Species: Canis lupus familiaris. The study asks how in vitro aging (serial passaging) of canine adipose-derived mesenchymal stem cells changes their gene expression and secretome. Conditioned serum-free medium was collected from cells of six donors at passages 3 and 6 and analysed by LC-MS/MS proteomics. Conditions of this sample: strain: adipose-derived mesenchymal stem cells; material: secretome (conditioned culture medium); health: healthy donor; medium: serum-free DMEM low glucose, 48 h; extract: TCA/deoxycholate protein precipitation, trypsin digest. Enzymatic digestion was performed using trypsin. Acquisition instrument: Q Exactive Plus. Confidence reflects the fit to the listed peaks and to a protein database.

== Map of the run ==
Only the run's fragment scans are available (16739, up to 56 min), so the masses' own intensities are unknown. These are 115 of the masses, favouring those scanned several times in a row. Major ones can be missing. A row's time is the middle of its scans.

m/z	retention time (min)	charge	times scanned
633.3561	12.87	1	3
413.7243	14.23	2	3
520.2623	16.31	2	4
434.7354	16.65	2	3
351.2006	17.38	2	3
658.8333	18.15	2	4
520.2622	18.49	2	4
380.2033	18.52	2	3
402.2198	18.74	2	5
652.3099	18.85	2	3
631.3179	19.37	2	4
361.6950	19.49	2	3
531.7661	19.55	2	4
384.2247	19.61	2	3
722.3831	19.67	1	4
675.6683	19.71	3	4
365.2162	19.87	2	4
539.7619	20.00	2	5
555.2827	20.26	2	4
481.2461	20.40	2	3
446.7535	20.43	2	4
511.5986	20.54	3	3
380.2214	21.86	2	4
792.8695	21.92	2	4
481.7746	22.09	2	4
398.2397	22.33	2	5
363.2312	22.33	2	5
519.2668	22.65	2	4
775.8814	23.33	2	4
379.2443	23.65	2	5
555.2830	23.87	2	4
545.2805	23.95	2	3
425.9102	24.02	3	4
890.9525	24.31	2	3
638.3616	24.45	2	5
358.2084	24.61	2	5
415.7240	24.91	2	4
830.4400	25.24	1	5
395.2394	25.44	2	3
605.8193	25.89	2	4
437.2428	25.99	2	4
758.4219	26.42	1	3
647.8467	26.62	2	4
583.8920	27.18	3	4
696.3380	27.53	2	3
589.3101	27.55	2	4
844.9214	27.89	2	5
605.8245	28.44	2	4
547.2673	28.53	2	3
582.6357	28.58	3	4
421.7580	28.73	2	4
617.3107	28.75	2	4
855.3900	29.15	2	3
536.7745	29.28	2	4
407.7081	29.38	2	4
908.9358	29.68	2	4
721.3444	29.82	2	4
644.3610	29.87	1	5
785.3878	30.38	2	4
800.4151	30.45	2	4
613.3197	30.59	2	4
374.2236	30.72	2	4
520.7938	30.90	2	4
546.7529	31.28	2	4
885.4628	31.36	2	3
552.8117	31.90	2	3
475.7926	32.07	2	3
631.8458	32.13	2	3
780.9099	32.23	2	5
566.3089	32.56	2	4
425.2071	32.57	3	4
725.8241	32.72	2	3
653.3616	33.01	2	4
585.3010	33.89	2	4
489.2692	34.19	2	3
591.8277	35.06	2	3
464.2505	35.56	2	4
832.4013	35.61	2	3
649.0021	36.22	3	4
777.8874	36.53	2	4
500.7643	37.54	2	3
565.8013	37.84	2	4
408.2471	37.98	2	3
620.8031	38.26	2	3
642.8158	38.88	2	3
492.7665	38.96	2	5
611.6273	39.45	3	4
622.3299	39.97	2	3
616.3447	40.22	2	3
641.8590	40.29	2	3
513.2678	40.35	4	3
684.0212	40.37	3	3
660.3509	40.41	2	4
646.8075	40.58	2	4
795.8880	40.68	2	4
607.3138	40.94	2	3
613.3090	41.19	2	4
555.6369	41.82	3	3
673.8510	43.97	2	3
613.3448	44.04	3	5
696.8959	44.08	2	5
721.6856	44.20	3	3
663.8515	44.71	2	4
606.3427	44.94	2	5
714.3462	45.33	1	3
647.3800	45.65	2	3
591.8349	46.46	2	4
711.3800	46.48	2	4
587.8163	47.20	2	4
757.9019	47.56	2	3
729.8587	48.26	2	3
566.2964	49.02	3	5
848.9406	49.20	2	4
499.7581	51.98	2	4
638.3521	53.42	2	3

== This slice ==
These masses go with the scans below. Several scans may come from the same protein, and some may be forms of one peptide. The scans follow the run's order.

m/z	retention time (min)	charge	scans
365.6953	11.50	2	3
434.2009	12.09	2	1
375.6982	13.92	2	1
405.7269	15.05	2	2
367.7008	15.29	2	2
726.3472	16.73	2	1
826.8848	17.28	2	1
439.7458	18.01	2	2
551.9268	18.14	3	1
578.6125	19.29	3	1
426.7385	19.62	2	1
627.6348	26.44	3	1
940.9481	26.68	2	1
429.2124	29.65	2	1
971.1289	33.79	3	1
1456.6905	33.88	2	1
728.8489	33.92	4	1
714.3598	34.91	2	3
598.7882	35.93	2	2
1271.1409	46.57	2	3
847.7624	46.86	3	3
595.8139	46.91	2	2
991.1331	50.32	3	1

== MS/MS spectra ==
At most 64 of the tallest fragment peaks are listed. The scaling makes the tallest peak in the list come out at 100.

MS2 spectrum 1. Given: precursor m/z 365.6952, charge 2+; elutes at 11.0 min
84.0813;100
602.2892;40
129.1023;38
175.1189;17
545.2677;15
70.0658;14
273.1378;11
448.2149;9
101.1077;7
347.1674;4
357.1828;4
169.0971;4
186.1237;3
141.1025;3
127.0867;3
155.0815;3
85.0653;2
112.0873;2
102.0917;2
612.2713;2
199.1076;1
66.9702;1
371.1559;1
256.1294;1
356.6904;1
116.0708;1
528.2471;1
Putative peptide: KGPTGDR
Est. probability: 0.99
Protein: Collagen alpha-2(I) chain (COL1A2, O46392)
Fragment ions: immonium P (70.07), immonium K-NH3 (84.08), a1 (101.11), immonium R-NH3 (112.09), int(GP-CO) (127.09), int(GP) (155.08), b2-NH3 (169.10), y1 (175.12), b2 (186.12), int(PT) (199.11), int(GPT) (256.13), y5++ (273.14), y3 (347.17), precursor-H2O++ (356.69), precursor-NH3++ (357.18), int(PTGD) (371.16), y4 (448.21), y5 (545.27), y6 (602.29)

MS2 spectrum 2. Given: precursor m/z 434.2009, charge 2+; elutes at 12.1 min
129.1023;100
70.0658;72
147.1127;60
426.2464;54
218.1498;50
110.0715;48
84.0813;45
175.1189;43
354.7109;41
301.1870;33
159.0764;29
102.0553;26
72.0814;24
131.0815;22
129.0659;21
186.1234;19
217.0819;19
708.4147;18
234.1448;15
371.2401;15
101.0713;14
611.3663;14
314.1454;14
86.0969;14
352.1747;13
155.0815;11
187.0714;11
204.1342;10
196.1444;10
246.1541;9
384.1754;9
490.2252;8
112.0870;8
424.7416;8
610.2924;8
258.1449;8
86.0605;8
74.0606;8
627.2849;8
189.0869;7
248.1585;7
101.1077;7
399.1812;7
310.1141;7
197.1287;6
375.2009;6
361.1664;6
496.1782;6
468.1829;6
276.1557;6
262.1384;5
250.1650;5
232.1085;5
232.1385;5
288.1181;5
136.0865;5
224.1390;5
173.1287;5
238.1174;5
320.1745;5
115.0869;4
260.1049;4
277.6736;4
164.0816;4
Putative peptide: AGEDGHPGK
Est. probability: 0.98
Protein: Collagen alpha-2(I) chain (COL1A2, O46392)
Fragment ions: immonium P (70.07), immonium K-NH3 (84.08), a2 (101.07), immonium K (101.11), immonium E (102.06), immonium H (110.07), b2 (129.07), y1-H2O (129.10), y1 (147.11), y2-H2O (186.12), y2 (204.13), y3 (301.19), int(DGH) (310.11), y7-H2O++ (361.17), y6 (610.29)

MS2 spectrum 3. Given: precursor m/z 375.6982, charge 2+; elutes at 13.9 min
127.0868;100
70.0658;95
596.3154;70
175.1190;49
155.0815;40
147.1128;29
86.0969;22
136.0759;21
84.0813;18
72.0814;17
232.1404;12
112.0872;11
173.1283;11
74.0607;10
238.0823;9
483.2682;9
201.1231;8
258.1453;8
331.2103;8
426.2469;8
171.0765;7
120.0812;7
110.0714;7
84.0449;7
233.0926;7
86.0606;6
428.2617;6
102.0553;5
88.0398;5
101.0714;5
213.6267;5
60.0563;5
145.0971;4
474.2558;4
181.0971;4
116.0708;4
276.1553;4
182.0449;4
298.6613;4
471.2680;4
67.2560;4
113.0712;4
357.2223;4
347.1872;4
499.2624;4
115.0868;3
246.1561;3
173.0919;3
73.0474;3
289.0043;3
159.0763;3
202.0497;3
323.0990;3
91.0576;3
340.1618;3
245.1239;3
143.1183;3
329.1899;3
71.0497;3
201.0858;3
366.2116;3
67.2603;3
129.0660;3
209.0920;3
Putative peptide: GPP[Oxidation]GPPGR
Est. probability: 0.75
Protein: Collagen alpha-2(I) chain (COL1A2, O46392), if the peptide is right
Fragment ions: immonium P (70.07), immonium R-NH3 (112.09), a2 (127.09), b2 (155.08), int(P[Oxidation]G) (171.08), y1 (175.12), y4++ (213.63), y2 (232.14), y6++ (298.66), y3 (329.19), y7++ (347.19), y4 (426.25), y5 (483.27), y6 (596.32)

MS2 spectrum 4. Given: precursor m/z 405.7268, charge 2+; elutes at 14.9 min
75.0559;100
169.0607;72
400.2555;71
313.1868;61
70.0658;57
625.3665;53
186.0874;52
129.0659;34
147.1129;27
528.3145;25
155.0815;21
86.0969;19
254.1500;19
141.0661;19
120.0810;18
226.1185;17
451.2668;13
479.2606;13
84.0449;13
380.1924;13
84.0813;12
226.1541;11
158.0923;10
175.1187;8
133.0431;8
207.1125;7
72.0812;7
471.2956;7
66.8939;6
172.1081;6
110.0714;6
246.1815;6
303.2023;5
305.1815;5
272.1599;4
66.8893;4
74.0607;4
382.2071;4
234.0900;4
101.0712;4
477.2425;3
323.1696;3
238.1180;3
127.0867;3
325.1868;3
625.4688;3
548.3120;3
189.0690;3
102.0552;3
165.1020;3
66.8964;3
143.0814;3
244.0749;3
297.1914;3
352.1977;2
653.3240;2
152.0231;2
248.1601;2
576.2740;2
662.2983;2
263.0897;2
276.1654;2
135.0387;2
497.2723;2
Putative peptide: GQPGAPGVK
Est. probability: 0.99
Protein: Collagen alpha-2(I) chain (COL1A2, O46392)
Fragment ions: immonium P (70.07), immonium V (72.08), immonium Q-NH3 (84.04), immonium K-NH3 (84.08), immonium Q (101.07), int(PG-CO) (127.09), int(GA) (129.07), y1 (147.11), int(PG) (155.08), a2 (158.09), b2-NH3 (169.06), b2 (186.09), int(QP) (226.12), y2 (246.18), int(PGV) (254.15), y3 (303.20), y7++ (313.19), int(PGAP) (323.17), int(APGV) (325.19), int(PGAPG) (380.19), y4 (400.26), y5 (471.30), int(PGAPGV) (479.26), y6 (528.31), y7 (625.37)

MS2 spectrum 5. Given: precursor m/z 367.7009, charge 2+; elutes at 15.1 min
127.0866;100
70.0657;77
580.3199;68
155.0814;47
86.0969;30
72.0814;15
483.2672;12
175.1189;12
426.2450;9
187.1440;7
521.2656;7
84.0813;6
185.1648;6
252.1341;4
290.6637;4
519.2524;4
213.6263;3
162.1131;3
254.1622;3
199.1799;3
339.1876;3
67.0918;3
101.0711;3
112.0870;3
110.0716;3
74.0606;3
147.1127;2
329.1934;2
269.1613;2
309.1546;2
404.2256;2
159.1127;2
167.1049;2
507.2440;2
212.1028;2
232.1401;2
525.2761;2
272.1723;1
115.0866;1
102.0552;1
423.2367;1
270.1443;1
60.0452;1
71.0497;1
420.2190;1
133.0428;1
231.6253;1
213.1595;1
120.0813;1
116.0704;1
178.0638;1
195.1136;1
Putative peptide: GPPGPPGR
Est. probability: 0.95
Protein: Collagen alpha-2(I) chain (COL1A2, O46392)
Fragment ions: immonium P (70.07), immonium R-NH3 (112.09), a2 (127.09), b2 (155.08), y1 (175.12), int(PP) (195.11), y4++ (213.63), y2 (232.14), b3 (252.13), y6++ (290.66), b4 (309.15), y3 (329.19), y7++ (339.19), y4 (426.25), y5 (483.27), y6 (580.32)

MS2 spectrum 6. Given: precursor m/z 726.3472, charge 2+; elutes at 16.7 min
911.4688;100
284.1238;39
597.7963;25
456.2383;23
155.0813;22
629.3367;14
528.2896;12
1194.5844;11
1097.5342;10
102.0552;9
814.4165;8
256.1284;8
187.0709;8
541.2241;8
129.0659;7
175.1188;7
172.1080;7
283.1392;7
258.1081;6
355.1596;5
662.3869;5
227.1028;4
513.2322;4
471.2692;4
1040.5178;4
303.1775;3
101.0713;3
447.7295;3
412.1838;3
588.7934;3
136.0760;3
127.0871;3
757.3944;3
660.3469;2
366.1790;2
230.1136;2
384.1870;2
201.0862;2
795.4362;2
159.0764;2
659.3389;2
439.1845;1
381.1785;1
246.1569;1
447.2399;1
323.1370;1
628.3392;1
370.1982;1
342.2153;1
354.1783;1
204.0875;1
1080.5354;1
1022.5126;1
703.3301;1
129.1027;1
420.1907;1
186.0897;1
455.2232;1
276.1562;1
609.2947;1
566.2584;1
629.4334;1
Putative peptide: AGEPGEPGQTGPAGAR
Est. probability: 0.99
Protein: Collagen alpha-2(I) chain (COL1A2, O46392)
Fragment ions: a2 (101.07), immonium E (102.06), int(PG-CO) (127.09), b2 (129.07), int(PG) (155.08), int(TG) (159.08), y1 (175.12), int(GE) (187.07), int(EP) (227.10), a3 (230.11), y2 (246.16), int(TGP) (256.13), b3 (258.11), int(PGQ) (283.14), int(GEP) (284.12), y3 (303.18), b4 (355.16), y8-H2O++ (370.20), int(PGEP) (381.18), a5 (384.19), b5 (412.18), y10-NH3++ (447.73), y10++ (456.24), y5 (471.27), a6 (513.23), y6 (528.29), b6 (541.22), int(PGEPGQ) (566.26), y13-H2O++ (588.79), y13++ (597.80), y7 (629.34), y8 (757.39), y9 (814.42), y10 (911.47), y11 (1040.52), y12 (1097.53), y13 (1194.58)

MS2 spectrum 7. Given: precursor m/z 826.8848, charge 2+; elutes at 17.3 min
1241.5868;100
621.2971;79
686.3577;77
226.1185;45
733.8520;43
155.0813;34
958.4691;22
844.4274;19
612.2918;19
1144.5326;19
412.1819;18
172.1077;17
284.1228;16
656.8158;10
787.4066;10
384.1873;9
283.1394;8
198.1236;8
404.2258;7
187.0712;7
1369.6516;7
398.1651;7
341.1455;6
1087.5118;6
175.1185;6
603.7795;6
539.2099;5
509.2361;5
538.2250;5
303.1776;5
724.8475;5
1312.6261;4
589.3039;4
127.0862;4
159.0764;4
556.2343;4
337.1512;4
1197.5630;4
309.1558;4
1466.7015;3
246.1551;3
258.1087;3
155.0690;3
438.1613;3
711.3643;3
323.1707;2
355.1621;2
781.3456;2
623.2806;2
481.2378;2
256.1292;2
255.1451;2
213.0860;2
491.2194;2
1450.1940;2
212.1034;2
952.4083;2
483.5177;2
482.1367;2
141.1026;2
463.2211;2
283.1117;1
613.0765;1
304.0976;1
Putative peptide: GEPGAPGENGTPGQTGAR
Est. probability: 0.99
Protein: Collagen alpha-2(I) chain (COL1A2, O46392)
Fragment ions: int(PG-CO) (127.09), int(PG) (155.08), a2 (159.08), y1 (175.12), b2 (187.07), int(PGA) (226.12), y2 (246.16), a3 (256.13), int(PGQ) (283.14), b3 (284.12), y3 (303.18), int(PGAP) (323.17), b4 (341.15), int(EPGA) (355.16), a5 (384.19), int(PGEN) (398.17), y4 (404.23), b5 (412.18), a6 (481.24), b6-H2O (491.22), b6 (509.24), int(PGENGT) (556.23), y6 (589.30), y13-H2O++ (612.29), y13++ (621.30), y14++ (656.82), y7 (686.36), y16-H2O++ (724.85), y16++ (733.85), y8 (787.41), y9 (844.43), y10 (958.47), y11 (1087.51), y12 (1144.53), y13 (1241.59), y14 (1312.63), y15 (1369.65), y16 (1466.70)

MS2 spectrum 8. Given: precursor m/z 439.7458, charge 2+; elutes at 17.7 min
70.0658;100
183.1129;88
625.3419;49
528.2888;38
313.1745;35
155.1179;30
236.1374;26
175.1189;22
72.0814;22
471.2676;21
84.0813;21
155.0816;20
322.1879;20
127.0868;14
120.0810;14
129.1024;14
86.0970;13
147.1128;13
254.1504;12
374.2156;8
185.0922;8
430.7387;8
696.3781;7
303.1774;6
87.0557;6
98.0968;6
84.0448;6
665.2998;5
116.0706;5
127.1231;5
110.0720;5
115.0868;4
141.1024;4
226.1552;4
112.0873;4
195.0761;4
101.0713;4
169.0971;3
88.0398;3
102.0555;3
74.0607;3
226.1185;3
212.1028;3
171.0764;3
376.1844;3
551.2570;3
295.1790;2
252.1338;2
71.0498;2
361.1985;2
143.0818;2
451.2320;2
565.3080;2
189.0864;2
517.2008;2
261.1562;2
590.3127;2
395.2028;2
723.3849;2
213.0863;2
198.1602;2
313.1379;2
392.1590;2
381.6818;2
Putative peptide: [Delta:H(2)C(2)]-VGAPGPAGAR
Est. probability: 0.85
Protein: Collagen alpha-2(I) chain (COL1A2, O46392)
Fragment ions: immonium P (70.07), immonium V (72.08), a1 (98.10), immonium R-NH3 (112.09), int(PG-CO) (127.09), int(AP-CO) (141.10), int(PG) (155.08), a2 (155.12), int(AP) (169.10), y1 (175.12), b2 (183.11), int(GAP) (226.12), a3 (226.16), y5++ (236.14), int(PGP) (252.13), b3 (254.15), y3 (303.18), y7++ (313.17), y4 (374.22), precursor-H2O++ (430.74), int(PGPAGA) (451.23), y5 (471.27), y6 (528.29), y7 (625.34), y8 (696.38)

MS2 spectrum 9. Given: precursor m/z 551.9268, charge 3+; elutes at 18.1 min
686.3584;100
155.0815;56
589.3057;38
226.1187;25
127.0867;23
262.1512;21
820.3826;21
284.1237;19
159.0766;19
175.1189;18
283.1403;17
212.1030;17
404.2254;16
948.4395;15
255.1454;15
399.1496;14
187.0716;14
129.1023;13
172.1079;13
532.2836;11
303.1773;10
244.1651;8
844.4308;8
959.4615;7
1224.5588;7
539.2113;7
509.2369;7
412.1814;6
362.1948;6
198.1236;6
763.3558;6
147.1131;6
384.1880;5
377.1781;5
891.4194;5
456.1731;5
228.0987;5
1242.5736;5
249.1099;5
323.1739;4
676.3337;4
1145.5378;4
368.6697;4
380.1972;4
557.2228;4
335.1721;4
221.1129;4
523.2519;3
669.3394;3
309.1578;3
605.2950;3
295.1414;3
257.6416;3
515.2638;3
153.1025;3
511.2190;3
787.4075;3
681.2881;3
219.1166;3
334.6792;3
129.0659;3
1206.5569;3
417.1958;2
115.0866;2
Putative peptide: GEPGAPGENGTPGQTGAR via the M+1 peak
Est. probability: 0.90
Alternative assignments: GEPGAPGEN[Deamidated]GTPGQTGAR (0.10)
Protein: Collagen alpha-2(I) chain (COL1A2, O46392)
Fragment ions, assuming the first: int(PG-CO) (127.09), int(GA) (129.07), int(PG) (155.08), a2 (159.08), y1 (175.12), b2 (187.07), int(PGA) (226.12), y5-H2O++ (257.64), int(PGQ) (283.14), b3 (284.12), y3 (303.18), int(PGAP) (323.17), y7-H2O++ (334.68), y7-NH3++ (335.17), a5 (384.19), y4 (404.23), b5 (412.18), b6 (509.24), y5 (532.28), y6 (589.31), y7 (686.36), y8 (787.41), y9 (844.43), y13-NH3 (1224.56)

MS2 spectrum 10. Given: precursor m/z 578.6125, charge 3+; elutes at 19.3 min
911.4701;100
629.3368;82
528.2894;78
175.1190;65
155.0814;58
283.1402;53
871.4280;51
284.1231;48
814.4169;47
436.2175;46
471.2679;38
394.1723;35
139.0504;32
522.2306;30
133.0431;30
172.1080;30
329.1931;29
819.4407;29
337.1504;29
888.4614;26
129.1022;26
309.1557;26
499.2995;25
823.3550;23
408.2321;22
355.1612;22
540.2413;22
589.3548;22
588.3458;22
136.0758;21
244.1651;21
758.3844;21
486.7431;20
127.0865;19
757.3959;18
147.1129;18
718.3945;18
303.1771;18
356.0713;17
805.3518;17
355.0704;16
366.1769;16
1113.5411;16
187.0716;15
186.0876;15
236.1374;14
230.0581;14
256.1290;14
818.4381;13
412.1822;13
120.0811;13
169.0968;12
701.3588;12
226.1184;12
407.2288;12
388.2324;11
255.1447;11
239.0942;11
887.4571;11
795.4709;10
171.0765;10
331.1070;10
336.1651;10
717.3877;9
Compared with scan 6, this peptide measures about 282.14 Da heavier. The peaks in common include that scan's y1, y3, y5, y6, y7, y8, y9 and y10. Moved by the same mass: that scan's b3 to 540.24 (b6 here), b6 to 823.36 (b9 here).
Putative peptide: QGPAGEPGEPGQTGPAGAR
Est. probability: 0.99
Protein: Collagen alpha-2(I) chain (COL1A2, O46392)
Fragment ions: int(GP-CO) (127.09), int(GP) (155.08), int(PA) (169.10), y1 (175.12), b2 (186.09), int(GE) (187.07), int(GPA) (226.12), y5++ (236.14), a3 (255.14), int(TGP) (256.13), b3 (283.14), int(GEP) (284.12), y3 (303.18), b4-H2O (336.17), b4-NH3 (337.15), int(PAGE) (355.16), b5-NH3 (394.17), int(EPGQ) (412.18), y5 (471.27), b6-H2O (522.23), y6 (528.29), b6 (540.24), y7 (629.34), y8 (757.40), b9-H2O (805.35), y9 (814.42), b9 (823.36), y10 (911.47)

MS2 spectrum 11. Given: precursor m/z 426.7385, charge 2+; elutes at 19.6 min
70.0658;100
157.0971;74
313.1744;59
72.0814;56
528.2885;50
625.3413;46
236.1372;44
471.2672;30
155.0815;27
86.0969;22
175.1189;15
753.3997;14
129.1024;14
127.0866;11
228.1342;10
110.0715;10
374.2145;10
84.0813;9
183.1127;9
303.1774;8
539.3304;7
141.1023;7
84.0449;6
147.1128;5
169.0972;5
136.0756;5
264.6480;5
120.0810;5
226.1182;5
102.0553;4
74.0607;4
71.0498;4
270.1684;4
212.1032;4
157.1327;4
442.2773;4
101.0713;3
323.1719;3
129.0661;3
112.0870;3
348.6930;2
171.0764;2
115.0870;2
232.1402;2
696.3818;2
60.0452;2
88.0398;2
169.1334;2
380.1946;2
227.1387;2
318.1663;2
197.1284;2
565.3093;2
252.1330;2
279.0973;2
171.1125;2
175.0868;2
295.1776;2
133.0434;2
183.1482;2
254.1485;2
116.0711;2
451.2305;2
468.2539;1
Against scan 8, the neutral mass is about 26.01 Da lighter. Recurring here: scan 8's y3, y4, y5, y5++, y6, y7, y7++ and y8. Shifted by that mass: scan 8's b2 to 157.10, b3 to 228.13.
Putative peptide: VGAPGPAGAR
Est. probability: 0.99
Protein: Collagen alpha-2(I) chain (COL1A2, O46392)
Fragment ions: immonium P (70.07), immonium V (72.08), int(GA-CO) (101.07), immonium R-NH3 (112.09), int(PG-CO) (127.09), int(GA) (129.07), a2 (129.10), int(AP-CO) (141.10), int(PG) (155.08), b2 (157.10), int(AP) (169.10), y1 (175.12), int(GAP) (226.12), b3 (228.13), y5++ (236.14), int(PGP) (252.13), y6++ (264.65), y3 (303.18), y7++ (313.17), int(APGP) (323.17), y8++ (348.69), y4 (374.21), int(PGPAG) (380.19), int(PGPAGA) (451.23), y5 (471.27), y6 (528.29), y7 (625.34), y8 (696.38), y9 (753.40)

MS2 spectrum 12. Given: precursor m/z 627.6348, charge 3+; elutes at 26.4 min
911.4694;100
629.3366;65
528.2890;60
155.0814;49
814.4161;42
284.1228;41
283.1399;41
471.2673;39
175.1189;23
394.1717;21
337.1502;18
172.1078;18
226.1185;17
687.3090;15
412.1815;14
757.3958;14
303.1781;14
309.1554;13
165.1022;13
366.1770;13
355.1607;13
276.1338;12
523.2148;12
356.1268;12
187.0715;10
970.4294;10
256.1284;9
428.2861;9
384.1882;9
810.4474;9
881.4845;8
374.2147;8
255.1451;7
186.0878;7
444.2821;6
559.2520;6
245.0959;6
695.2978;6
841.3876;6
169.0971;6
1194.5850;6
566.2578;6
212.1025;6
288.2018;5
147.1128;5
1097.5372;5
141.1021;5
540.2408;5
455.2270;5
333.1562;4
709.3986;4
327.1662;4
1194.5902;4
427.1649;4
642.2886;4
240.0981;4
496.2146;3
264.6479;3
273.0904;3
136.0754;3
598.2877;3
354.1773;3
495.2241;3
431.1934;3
Against scan 10, the neutral mass is about 147.07 Da heavier. The peaks in common include scan 10's y1, y3, y5, y6, y7, y8, y9 and y10. Moved by the same mass: scan 10's b2 to 333.16 (b3 here), b6 to 687.31 (b7 here), b9 to 970.43 (b10 here).
Putative peptide: FQGPAGEPGEPGQTGPAGAR
Est. probability: 0.99
Protein: Collagen alpha-2(I) chain (COL1A2, O46392)
Fragment ions: int(PA-CO) (141.10), int(GP) (155.08), int(PA) (169.10), y1 (175.12), int(QG) (186.09), int(GE) (187.07), int(GPA) (226.12), int(TGP) (256.13), y6++ (264.65), b2 (276.13), int(QGP) (283.14), int(GEP) (284.12), y3 (303.18), int(TGPA) (327.17), b3 (333.16), int(QGPA) (354.18), int(PAGE) (355.16), y4 (374.21), int(PGQT) (384.19), int(EPGQ) (412.18), y5 (471.27), y6 (528.29), int(PGEPGQ) (566.26), y7 (629.34), b7 (687.31), y8 (757.40), y9 (814.42), b9 (841.39), y10 (911.47), b10 (970.43), y12 (1097.54), y13 (1194.59)

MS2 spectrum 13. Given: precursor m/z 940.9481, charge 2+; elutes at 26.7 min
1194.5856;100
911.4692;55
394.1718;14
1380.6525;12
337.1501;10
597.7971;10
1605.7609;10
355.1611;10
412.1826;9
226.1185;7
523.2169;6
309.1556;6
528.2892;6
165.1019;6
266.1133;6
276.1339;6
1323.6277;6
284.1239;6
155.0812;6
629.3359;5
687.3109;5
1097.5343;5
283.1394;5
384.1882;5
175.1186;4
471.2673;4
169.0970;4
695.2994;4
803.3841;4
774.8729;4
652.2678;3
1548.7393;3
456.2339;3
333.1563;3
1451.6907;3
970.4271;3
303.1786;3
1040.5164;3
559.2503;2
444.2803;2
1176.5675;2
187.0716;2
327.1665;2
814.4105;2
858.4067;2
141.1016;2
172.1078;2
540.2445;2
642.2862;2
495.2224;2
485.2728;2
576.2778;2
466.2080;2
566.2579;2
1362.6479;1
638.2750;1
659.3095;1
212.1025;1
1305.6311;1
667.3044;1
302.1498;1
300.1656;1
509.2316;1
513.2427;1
The same neutral mass as scan 12, at another charge and at about the same time. The peaks in common include that scan's y3, y5, y6, y7, y9, y10, y12 and y13.
Putative peptide: FQGPAGEPGEPGQTGPAGAR
Est. probability: 0.99
Protein: Collagen alpha-2(I) chain (COL1A2, O46392)
Fragment ions: int(PA-CO) (141.10), int(GP) (155.08), int(PA) (169.10), y1 (175.12), int(GE) (187.07), int(GPA) (226.12), int(GEP-H2O) (266.11), b2 (276.13), int(QGP) (283.14), int(GEP) (284.12), y3 (303.18), int(TGPA) (327.17), b3 (333.16), int(PAGE) (355.16), int(PGQT) (384.19), int(EPGQ) (412.18), y10++ (456.23), y5 (471.27), int(PAGEPG) (509.23), y6 (528.29), int(PGEPGQ) (566.26), y13++ (597.80), y7 (629.34), b7 (687.31), y17++ (774.87), y18++ (803.38), y9 (814.41), y19-H2O++ (858.41), y10 (911.47), b10 (970.43), y11 (1040.52), y12 (1097.53), y13-H2O (1176.57), y13 (1194.59), y14 (1323.63), y15-H2O (1362.65), y15 (1380.65), y16 (1451.69), y17 (1548.74), y18 (1605.76)

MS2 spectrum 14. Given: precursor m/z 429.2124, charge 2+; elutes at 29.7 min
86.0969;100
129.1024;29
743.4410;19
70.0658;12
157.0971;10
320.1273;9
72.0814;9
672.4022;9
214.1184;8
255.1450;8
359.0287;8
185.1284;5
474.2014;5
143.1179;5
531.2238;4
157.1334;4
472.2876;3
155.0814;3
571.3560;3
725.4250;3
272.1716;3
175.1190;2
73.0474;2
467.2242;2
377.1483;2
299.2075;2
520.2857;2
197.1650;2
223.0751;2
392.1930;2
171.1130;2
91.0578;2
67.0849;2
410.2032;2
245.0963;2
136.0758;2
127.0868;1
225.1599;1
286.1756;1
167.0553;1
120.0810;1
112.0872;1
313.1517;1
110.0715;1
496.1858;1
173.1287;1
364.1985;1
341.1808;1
Putative peptide: GVGLGPGPM[Oxidation]G
Est. probability: 0.95
Protein: Collagen alpha-2(I) chain (COL1A2, O46392)
Fragment ions: immonium P (70.07), immonium V (72.08), immonium L/I (86.10), int(GP-CO) (127.09), a2 (129.10), int(GL-CO) (143.12), int(GP) (155.08), b2 (157.10), int(GL) (171.11), b3 (214.12), y2 (223.08), int(PM[Oxidation]) (245.10), y4-CH4SO (313.15), y3 (320.13), y4 (377.15), y5-CH4SO (410.20), y6-CH4SO (467.22), y5 (474.20), b7-H2O (520.29), y6 (531.22)

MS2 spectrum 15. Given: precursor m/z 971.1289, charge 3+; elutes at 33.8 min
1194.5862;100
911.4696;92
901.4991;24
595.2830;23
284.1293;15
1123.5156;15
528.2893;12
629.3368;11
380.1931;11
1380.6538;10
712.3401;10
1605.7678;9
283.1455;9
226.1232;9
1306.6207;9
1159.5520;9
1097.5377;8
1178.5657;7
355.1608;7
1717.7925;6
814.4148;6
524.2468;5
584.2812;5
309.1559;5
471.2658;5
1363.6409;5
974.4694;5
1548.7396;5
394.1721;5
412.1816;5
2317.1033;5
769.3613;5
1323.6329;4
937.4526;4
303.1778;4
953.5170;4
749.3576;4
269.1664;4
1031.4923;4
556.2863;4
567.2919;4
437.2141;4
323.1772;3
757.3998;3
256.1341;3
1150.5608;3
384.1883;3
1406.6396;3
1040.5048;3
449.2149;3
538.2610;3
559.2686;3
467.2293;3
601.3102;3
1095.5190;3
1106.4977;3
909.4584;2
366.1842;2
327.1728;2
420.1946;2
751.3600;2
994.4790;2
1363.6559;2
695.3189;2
Relative to scan 12, the neutral mass is about 1030.48 Da heavier. Recurring here: that scan's y5, y6, y7, y8, y9, y10, y12 and y13. Moved by the same mass: that scan's b2 to 1306.62 (b15 here), b3 to 1363.64 (b16 here), b7 to 1717.79 (b20 here).
Putative peptide: GPPGASGAPGPQGFQGPAGEPGEPGQTGPAGAR
Est. probability: 0.99
Protein: Collagen alpha-2(I) chain (COL1A2, O46392)
Fragment ions: y6-NH3++ (256.13), y3 (303.18), b4 (309.16), int(PAGE) (355.16), b5 (380.19), int(PGQT) (384.19), int(EPGQ) (412.18), int(PGPQG) (437.21), b6-H2O (449.21), b6 (467.23), y5 (471.27), b7 (524.25), y6 (528.29), int(PGQTGP) (538.26), a8 (567.29), int(PGPQGF) (584.28), b8 (595.28), y7 (629.34), b10 (749.36), y8 (757.40), y9 (814.41), y10 (911.47), b12 (974.47), b13 (1031.49), y11 (1040.50), y12 (1097.54), a14 (1150.56), b14 (1178.57), y13 (1194.59), b15 (1306.62), y14 (1323.63), b16 (1363.64), y15 (1380.65), y17 (1548.74), y18 (1605.77), b20 (1717.79), y25 (2317.10)

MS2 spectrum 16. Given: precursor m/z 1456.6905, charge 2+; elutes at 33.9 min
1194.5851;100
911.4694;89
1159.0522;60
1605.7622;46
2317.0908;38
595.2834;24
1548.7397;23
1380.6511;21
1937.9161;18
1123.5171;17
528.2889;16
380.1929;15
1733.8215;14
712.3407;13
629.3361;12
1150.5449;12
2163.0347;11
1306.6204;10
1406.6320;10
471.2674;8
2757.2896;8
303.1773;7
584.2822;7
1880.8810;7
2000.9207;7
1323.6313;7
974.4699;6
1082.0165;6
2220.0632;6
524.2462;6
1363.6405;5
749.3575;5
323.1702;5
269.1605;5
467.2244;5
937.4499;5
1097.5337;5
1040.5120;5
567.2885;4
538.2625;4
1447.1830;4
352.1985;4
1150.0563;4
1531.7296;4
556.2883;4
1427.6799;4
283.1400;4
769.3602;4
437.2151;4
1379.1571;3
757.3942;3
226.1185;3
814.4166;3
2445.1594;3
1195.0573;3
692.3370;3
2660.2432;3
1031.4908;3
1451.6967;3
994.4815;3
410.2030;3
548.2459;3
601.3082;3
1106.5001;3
Putative peptide: GPPGASGAPGPQGFQGPAGEPGEPGQTGPAGAR via the M+1 peak
Est. probability: 0.99
Protein: Collagen alpha-2(I) chain (COL1A2, O46392)
Fragment ions: int(PQ) (226.12), int(GPQ) (283.14), y3 (303.18), int(PPGA) (323.17), a5 (352.20), b5 (380.19), int(PPGAS) (410.20), int(PGPQG) (437.22), b6 (467.22), y5 (471.27), b7 (524.25), y6 (528.29), int(PGQTGP) (538.26), a8 (567.29), int(PGPQGF) (584.28), b8 (595.28), y7 (629.34), b9 (692.34), b10 (749.36), y8 (757.39), y9 (814.42), y10 (911.47), b12 (974.47), b13 (1031.49), y11 (1040.51), y23++ (1082.02), y12 (1097.53), y25-H2O++ (1150.06), y25-NH3++ (1150.54), y25++ (1159.05), y13 (1194.59), b15 (1306.62), y14 (1323.63), b16 (1363.64), y31++ (1379.16), y15 (1380.65), y32++ (1427.68), precursor-H2O++ (1447.18), y16 (1451.70), b18 (1531.73), y17 (1548.74), y18 (1605.76), y19 (1733.82), y20 (1880.88), y21 (1937.92), b23 (2000.92), y23 (2163.03), y25 (2317.09), y27 (2445.16), y30 (2660.24), y31 (2757.29)

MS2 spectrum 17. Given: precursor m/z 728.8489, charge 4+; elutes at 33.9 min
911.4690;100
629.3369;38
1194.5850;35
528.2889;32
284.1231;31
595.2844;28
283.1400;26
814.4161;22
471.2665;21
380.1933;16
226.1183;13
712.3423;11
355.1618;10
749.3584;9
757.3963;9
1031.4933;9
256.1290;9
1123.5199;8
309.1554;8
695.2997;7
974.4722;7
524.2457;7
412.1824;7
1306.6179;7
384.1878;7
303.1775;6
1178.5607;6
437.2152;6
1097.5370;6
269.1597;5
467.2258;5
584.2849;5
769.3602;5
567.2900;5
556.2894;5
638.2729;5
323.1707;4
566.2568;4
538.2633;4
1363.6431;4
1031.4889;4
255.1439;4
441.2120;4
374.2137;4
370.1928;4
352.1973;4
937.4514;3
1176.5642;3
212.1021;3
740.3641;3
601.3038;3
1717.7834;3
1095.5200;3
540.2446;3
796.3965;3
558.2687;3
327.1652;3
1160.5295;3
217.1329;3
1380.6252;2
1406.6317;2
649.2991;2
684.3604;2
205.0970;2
Putative peptide: GPPGASGAPGPQGFQGPAGEPGEPGQTGPAGAR via the M+1 peak
Est. probability: 0.99
Protein: Collagen alpha-2(I) chain (COL1A2, O46392)
Fragment ions: int(GF) (205.10), int(PQ) (226.12), int(TGP) (256.13), int(GPQ) (283.14), int(GEP) (284.12), y3 (303.18), b4 (309.16), int(PPGA) (323.17), int(TGPA) (327.17), a5 (352.20), int(PAGE) (355.16), y8-H2O++ (370.19), y4 (374.21), b5 (380.19), int(PGQT) (384.19), int(EPGQ) (412.18), int(PGPQG) (437.22), int(PGQTG) (441.21), b6 (467.23), y5 (471.27), b7 (524.25), y6 (528.29), int(PGQTGP) (538.26), int(PQGFQ) (558.27), int(PGEPGQ) (566.26), a8 (567.29), int(PGPQGF) (584.28), b8 (595.28), y7 (629.34), y8-NH3 (740.36), b10 (749.36), y8 (757.40), y9 (814.42), y10 (911.47), b12 (974.47), b13 (1031.49), y12 (1097.54), y13-H2O (1176.56), b14 (1178.56), y13 (1194.59), b15 (1306.62), b16 (1363.64), b20 (1717.78)

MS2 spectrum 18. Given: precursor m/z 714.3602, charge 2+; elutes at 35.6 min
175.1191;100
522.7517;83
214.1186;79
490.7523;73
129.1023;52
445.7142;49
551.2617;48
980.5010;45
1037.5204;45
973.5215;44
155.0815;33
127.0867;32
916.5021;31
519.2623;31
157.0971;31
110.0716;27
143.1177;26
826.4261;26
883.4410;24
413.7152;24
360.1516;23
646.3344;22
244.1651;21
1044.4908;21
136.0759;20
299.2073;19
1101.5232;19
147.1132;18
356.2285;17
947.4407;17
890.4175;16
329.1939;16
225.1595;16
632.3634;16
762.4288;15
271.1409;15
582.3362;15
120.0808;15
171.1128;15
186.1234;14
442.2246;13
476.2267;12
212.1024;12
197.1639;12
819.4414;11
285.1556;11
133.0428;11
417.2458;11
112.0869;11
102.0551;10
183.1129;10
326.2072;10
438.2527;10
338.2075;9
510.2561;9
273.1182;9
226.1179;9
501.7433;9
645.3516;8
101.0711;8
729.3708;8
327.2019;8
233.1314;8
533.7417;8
Against scan 14, this peptide measures about 570.30 Da heavier. The peaks in common include scan 14's b2 and b3. Shifted by that mass: scan 14's y3 to 890.42 (y8 here), y4 to 947.44 (y9 here), y5 to 1044.49 (y10 here), y6 to 1101.52 (y11 here).
Putative peptide: GVGLGPGPM[Oxidation]GLM[Oxidation]GPR
Est. probability: 0.99
Protein: Collagen alpha-2(I) chain (COL1A2, O46392)
Fragment ions: immonium R-NH3 (112.09), a2 (129.10), b2 (157.10), y1 (175.12), a3 (186.12), int(GPG) (212.10), b3 (214.12), a4 (299.21), b4 (327.20), y3 (329.19), y8-CH4SO++ (413.72), y8++ (445.71), y4 (476.23), y10-CH4SO++ (490.75), y11-CH4SO++ (519.26), y10++ (522.75), y11++ (551.26), y6-CH4SO (582.34), y6 (646.33), y7-CH4SO (729.37), y8-CH4SO (826.43), y9-CH4SO (883.44), y8 (890.42), y9 (947.44), y10-CH4SO (980.50), y11-CH4SO (1037.52), y10 (1044.49), y11 (1101.52)

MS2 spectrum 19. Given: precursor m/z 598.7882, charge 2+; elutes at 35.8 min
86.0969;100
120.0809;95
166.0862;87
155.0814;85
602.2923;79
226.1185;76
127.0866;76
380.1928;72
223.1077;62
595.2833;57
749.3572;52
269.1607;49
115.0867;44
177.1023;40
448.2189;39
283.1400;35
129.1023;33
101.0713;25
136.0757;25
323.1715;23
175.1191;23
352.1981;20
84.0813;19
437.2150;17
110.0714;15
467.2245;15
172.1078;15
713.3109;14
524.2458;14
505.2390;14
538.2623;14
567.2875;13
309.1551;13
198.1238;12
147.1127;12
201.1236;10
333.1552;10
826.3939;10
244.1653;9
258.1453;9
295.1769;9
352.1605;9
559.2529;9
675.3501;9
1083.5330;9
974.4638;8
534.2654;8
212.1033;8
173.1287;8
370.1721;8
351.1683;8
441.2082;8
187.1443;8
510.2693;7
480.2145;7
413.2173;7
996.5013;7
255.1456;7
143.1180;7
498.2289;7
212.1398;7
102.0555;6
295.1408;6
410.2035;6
Compared with scan 15, this peptide measures about 1714.80 Da lighter. Recurring here: scan 15's b4, b5, b6, b7, b8, b10 and b12. Shifted by that mass: scan 15's y25 to 602.29 (y6 here).
Putative peptide: GPPGASGAPGPQGF
Est. probability: 0.99
Protein: Collagen alpha-2(I) chain (COL1A2, O46392)
Fragment ions: immonium Q (101.07), immonium F (120.08), a2 (127.09), b2 (155.08), y1 (166.09), int(PQ-CO) (198.12), y2 (223.11), int(PQ) (226.12), int(GPQ) (283.14), b4 (309.16), int(PPGA) (323.17), y3-H2O (333.16), y3 (351.17), a5 (352.20), int(PGASG) (370.17), b5 (380.19), int(PPGAS) (410.20), int(PGPQG) (437.22), int(PGASGA) (441.21), y4 (448.22), b6 (467.22), y5 (505.24), b7 (524.25), a8 (567.29), b8 (595.28), y6 (602.29), b10 (749.36), b12 (974.46)

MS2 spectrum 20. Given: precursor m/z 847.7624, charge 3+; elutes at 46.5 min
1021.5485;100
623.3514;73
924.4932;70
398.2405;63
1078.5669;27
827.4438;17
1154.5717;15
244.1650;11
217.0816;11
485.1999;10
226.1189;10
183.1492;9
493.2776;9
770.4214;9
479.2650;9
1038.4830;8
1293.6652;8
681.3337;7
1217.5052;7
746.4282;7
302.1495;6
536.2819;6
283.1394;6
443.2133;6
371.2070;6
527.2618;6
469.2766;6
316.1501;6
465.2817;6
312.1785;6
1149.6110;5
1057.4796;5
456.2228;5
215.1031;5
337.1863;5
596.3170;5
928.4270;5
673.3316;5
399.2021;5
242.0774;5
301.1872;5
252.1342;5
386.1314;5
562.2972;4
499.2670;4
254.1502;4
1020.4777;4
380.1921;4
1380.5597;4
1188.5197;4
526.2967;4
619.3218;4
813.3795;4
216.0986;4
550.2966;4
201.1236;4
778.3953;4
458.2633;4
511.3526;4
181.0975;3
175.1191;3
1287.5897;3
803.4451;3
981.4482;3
Putative peptide: GSDGSVGPVGPAGPIGSAGPPGFPGAPGPK
Est. probability: 0.99
Protein: Collagen alpha-2(I) chain (COL1A2, O46392)
Fragment ions: int(GSA) (216.10), int(GPA) (226.12), b3-H2O (242.08), y2 (244.17), int(GPP) (252.13), int(VGP) (254.15), int(GPAG) (283.14), y3 (301.19), int(PGF) (302.15), y7++ (312.18), int(PGAPG) (380.19), b5-H2O (386.13), y4 (398.24), int(PPGF) (399.20), int(PGFPG) (456.22), y5 (469.28), int(PVGPAG) (479.27), b6-H2O (485.20), int(PAGPIG) (493.28), y6 (526.30), int(PGFPGA) (527.26), y7 (623.35), y8 (770.42), b10 (813.38), y9 (827.44), y10 (924.49), b12 (981.45), b13-H2O (1020.48), y11 (1021.55), b13 (1038.48), y12 (1078.57), y13 (1149.61), y15 (1293.67)

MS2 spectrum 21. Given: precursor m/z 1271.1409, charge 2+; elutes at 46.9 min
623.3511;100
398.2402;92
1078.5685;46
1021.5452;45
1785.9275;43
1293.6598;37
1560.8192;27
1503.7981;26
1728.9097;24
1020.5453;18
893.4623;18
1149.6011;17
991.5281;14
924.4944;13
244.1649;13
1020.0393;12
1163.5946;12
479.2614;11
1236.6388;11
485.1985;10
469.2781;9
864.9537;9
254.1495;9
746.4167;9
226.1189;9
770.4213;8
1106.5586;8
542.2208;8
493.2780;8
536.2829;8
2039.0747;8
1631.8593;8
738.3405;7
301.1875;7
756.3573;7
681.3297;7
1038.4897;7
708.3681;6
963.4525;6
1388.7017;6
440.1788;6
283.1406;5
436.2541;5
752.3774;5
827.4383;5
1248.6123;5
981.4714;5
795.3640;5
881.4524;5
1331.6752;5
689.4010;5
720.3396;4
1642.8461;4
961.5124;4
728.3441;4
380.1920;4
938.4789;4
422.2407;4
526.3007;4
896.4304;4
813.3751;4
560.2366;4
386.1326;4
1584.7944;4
The same neutral mass as scan 20, at another charge and at about the same time. Shared peaks include scan 20's y7, y8, y9, y10, y11, y12, y13 and y15.
Putative peptide: GSDGSVGPVGPAGPIGSAGPPGFPGAPGPK
Est. probability: 0.99
Protein: Collagen alpha-2(I) chain (COL1A2, O46392)
Fragment ions: int(GPA) (226.12), y2 (244.16), int(VGP) (254.15), int(GPAG) (283.14), y3 (301.19), int(PGAPG) (380.19), b5-H2O (386.13), y4 (398.24), int(PVGPA) (422.24), int(PAGPI) (436.25), y5 (469.28), int(PVGPAG) (479.26), b6-H2O (485.20), int(PAGPIG) (493.28), y6 (526.30), b7-H2O (542.22), b7 (560.24), y7 (623.35), b9-H2O (738.34), b9 (756.36), y8 (770.42), b10-H2O (795.36), b10 (813.38), y9 (827.44), y20++ (864.95), y21++ (893.46), y10 (924.49), b12-H2O (963.45), b12 (981.47), y23++ (991.53), y24++ (1020.04), y24++ iso1 (1020.55), y11 (1021.55), b13 (1038.49), y12 (1078.57), y13 (1149.60), y14 (1236.64), b15 (1248.61), y15 (1293.66), y17 (1503.80), y18 (1560.82), y19 (1631.86), y20 (1728.91), y21 (1785.93), y24 (2039.07)

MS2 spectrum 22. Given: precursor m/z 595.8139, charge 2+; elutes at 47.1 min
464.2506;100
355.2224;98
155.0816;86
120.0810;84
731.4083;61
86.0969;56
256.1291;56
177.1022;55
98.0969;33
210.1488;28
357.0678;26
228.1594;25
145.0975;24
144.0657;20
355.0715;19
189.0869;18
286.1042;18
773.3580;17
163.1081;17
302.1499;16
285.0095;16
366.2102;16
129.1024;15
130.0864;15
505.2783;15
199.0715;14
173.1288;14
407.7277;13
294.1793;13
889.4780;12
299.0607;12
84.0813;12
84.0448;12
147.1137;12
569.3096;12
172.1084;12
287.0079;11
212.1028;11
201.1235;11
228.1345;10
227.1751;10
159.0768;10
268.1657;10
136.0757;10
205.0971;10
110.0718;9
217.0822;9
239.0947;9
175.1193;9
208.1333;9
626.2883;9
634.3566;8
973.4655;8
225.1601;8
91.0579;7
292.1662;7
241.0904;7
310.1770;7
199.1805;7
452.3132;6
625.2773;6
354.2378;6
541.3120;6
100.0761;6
Putative peptide: GFPGTPGLP[Oxidation]GFK
Est. probability: 0.65
Protein: Collagen alpha-2(I) chain (COL1A2, O46392), if the peptide is right
Fragment ions: immonium K-NH3 (84.08), immonium L/I (86.10), immonium F (120.08), y1-H2O (129.10), y1-NH3 (130.09), y1 (147.11), a2 (177.10), b2 (205.10), int(PGT) (256.13), int(PGL) (268.17), y2 (294.18), b3 (302.15), y7++ (366.21), y8-H2O++ (407.73), y4 (464.25), y6 (634.36), y7 (731.41), y9 (889.48)

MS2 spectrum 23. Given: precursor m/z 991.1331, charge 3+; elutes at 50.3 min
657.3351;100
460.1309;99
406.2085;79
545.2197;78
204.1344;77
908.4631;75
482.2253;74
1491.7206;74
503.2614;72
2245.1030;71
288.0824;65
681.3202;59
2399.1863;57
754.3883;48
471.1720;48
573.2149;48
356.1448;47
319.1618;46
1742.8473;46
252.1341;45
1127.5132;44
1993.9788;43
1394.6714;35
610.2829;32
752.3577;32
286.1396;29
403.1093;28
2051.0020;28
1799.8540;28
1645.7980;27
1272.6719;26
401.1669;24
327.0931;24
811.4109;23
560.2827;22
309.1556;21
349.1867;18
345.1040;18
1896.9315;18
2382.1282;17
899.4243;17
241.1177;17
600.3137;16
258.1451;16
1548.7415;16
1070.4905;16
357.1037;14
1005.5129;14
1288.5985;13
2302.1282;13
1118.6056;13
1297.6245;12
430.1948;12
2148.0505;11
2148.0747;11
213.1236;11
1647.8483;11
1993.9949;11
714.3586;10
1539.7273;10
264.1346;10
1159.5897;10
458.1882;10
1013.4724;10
Putative peptide: DGDDGIPGPPGPPGPPGPPGLGGNFAAQYDGK
Est. probability: 0.99
Protein: Collagen alpha-2(I) chain (COL1A2, O46392)
Fragment ions: y2 (204.13), int(PGP) (252.13), int(DGI) (286.14), b3 (288.08), int(GPPG) (309.16), y3 (319.16), int(GDDG) (345.10), int(PGPP) (349.19), int(DDGI) (401.17), b4 (403.11), int(PGPPG) (406.21), b5 (460.13), y4 (482.23), int(PGPPGP) (503.26), a6 (545.22), b6 (573.21), y5 (610.28), y6 (681.32), y7 (752.36), y8 (899.42), y9 (1013.47), y10 (1070.49), y11 (1127.51), y13 (1297.62), y14 (1394.67), y15 (1491.72), y16 (1548.74), y17 (1645.80), y18 (1742.85), y20 (1896.93), y21 (1993.98), y22 (2051.00), y23 (2148.05), y24 (2245.10), y25 (2302.13), y26 (2399.19)

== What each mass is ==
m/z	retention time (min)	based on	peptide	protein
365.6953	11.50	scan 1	KGPTGDR	COL1A2
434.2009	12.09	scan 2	AGEDGHPGK	COL1A2
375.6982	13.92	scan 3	GPP[Oxidation]GPPGR (uncertain)	COL1A2, if the peptide is right
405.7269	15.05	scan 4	GQPGAPGVK	COL1A2
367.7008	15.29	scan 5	GPPGPPGR	COL1A2
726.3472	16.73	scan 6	AGEPGEPGQTGPAGAR	COL1A2
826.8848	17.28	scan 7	GEPGAPGENGTPGQTGAR	COL1A2
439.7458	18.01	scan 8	[Delta:H(2)C(2)]-VGAPGPAGAR	COL1A2
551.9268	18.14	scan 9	GEPGAPGENGTPGQTGAR via the M+1 peak	COL1A2
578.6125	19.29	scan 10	QGPAGEPGEPGQTGPAGAR	COL1A2
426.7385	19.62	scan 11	VGAPGPAGAR	COL1A2
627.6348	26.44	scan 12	FQGPAGEPGEPGQTGPAGAR	COL1A2
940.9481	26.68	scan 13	FQGPAGEPGEPGQTGPAGAR	COL1A2
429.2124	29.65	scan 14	GVGLGPGPM[Oxidation]G	COL1A2
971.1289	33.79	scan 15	GPPGASGAPGPQGFQGPAGEPGEPGQTGPAGAR	COL1A2
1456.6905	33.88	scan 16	GPPGASGAPGPQGFQGPAGEPGEPGQTGPAGAR via the M+1 peak	COL1A2
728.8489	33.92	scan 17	GPPGASGAPGPQGFQGPAGEPGEPGQTGPAGAR via the M+1 peak	COL1A2
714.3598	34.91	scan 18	GVGLGPGPM[Oxidation]GLM[Oxidation]GPR	COL1A2
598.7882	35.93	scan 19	GPPGASGAPGPQGF	COL1A2
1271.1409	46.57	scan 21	GSDGSVGPVGPAGPIGSAGPPGFPGAPGPK	COL1A2
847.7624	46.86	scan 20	GSDGSVGPVGPAGPIGSAGPPGFPGAPGPK	COL1A2
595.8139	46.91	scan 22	GFPGTPGLP[Oxidation]GFK (uncertain)	COL1A2, if the peptide is right
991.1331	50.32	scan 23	DGDDGIPGPPGPPGPPGPPGLGGNFAAQYDGK	COL1A2

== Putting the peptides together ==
- Scans 1, 2, 4, 5, 6, 7, 8, 9, 10, 11, 12, 13, 14, 15, 16, 17, 18, 19, 20, 21 and 23: 15 peptides of Collagen alpha-2(I) chain (COL1A2, O46392). These scans cover residues 32-38, 45-132, 141-149, 190-216 and 225-264 of its 1366 residues. Scans 3 and 22 may belong here too.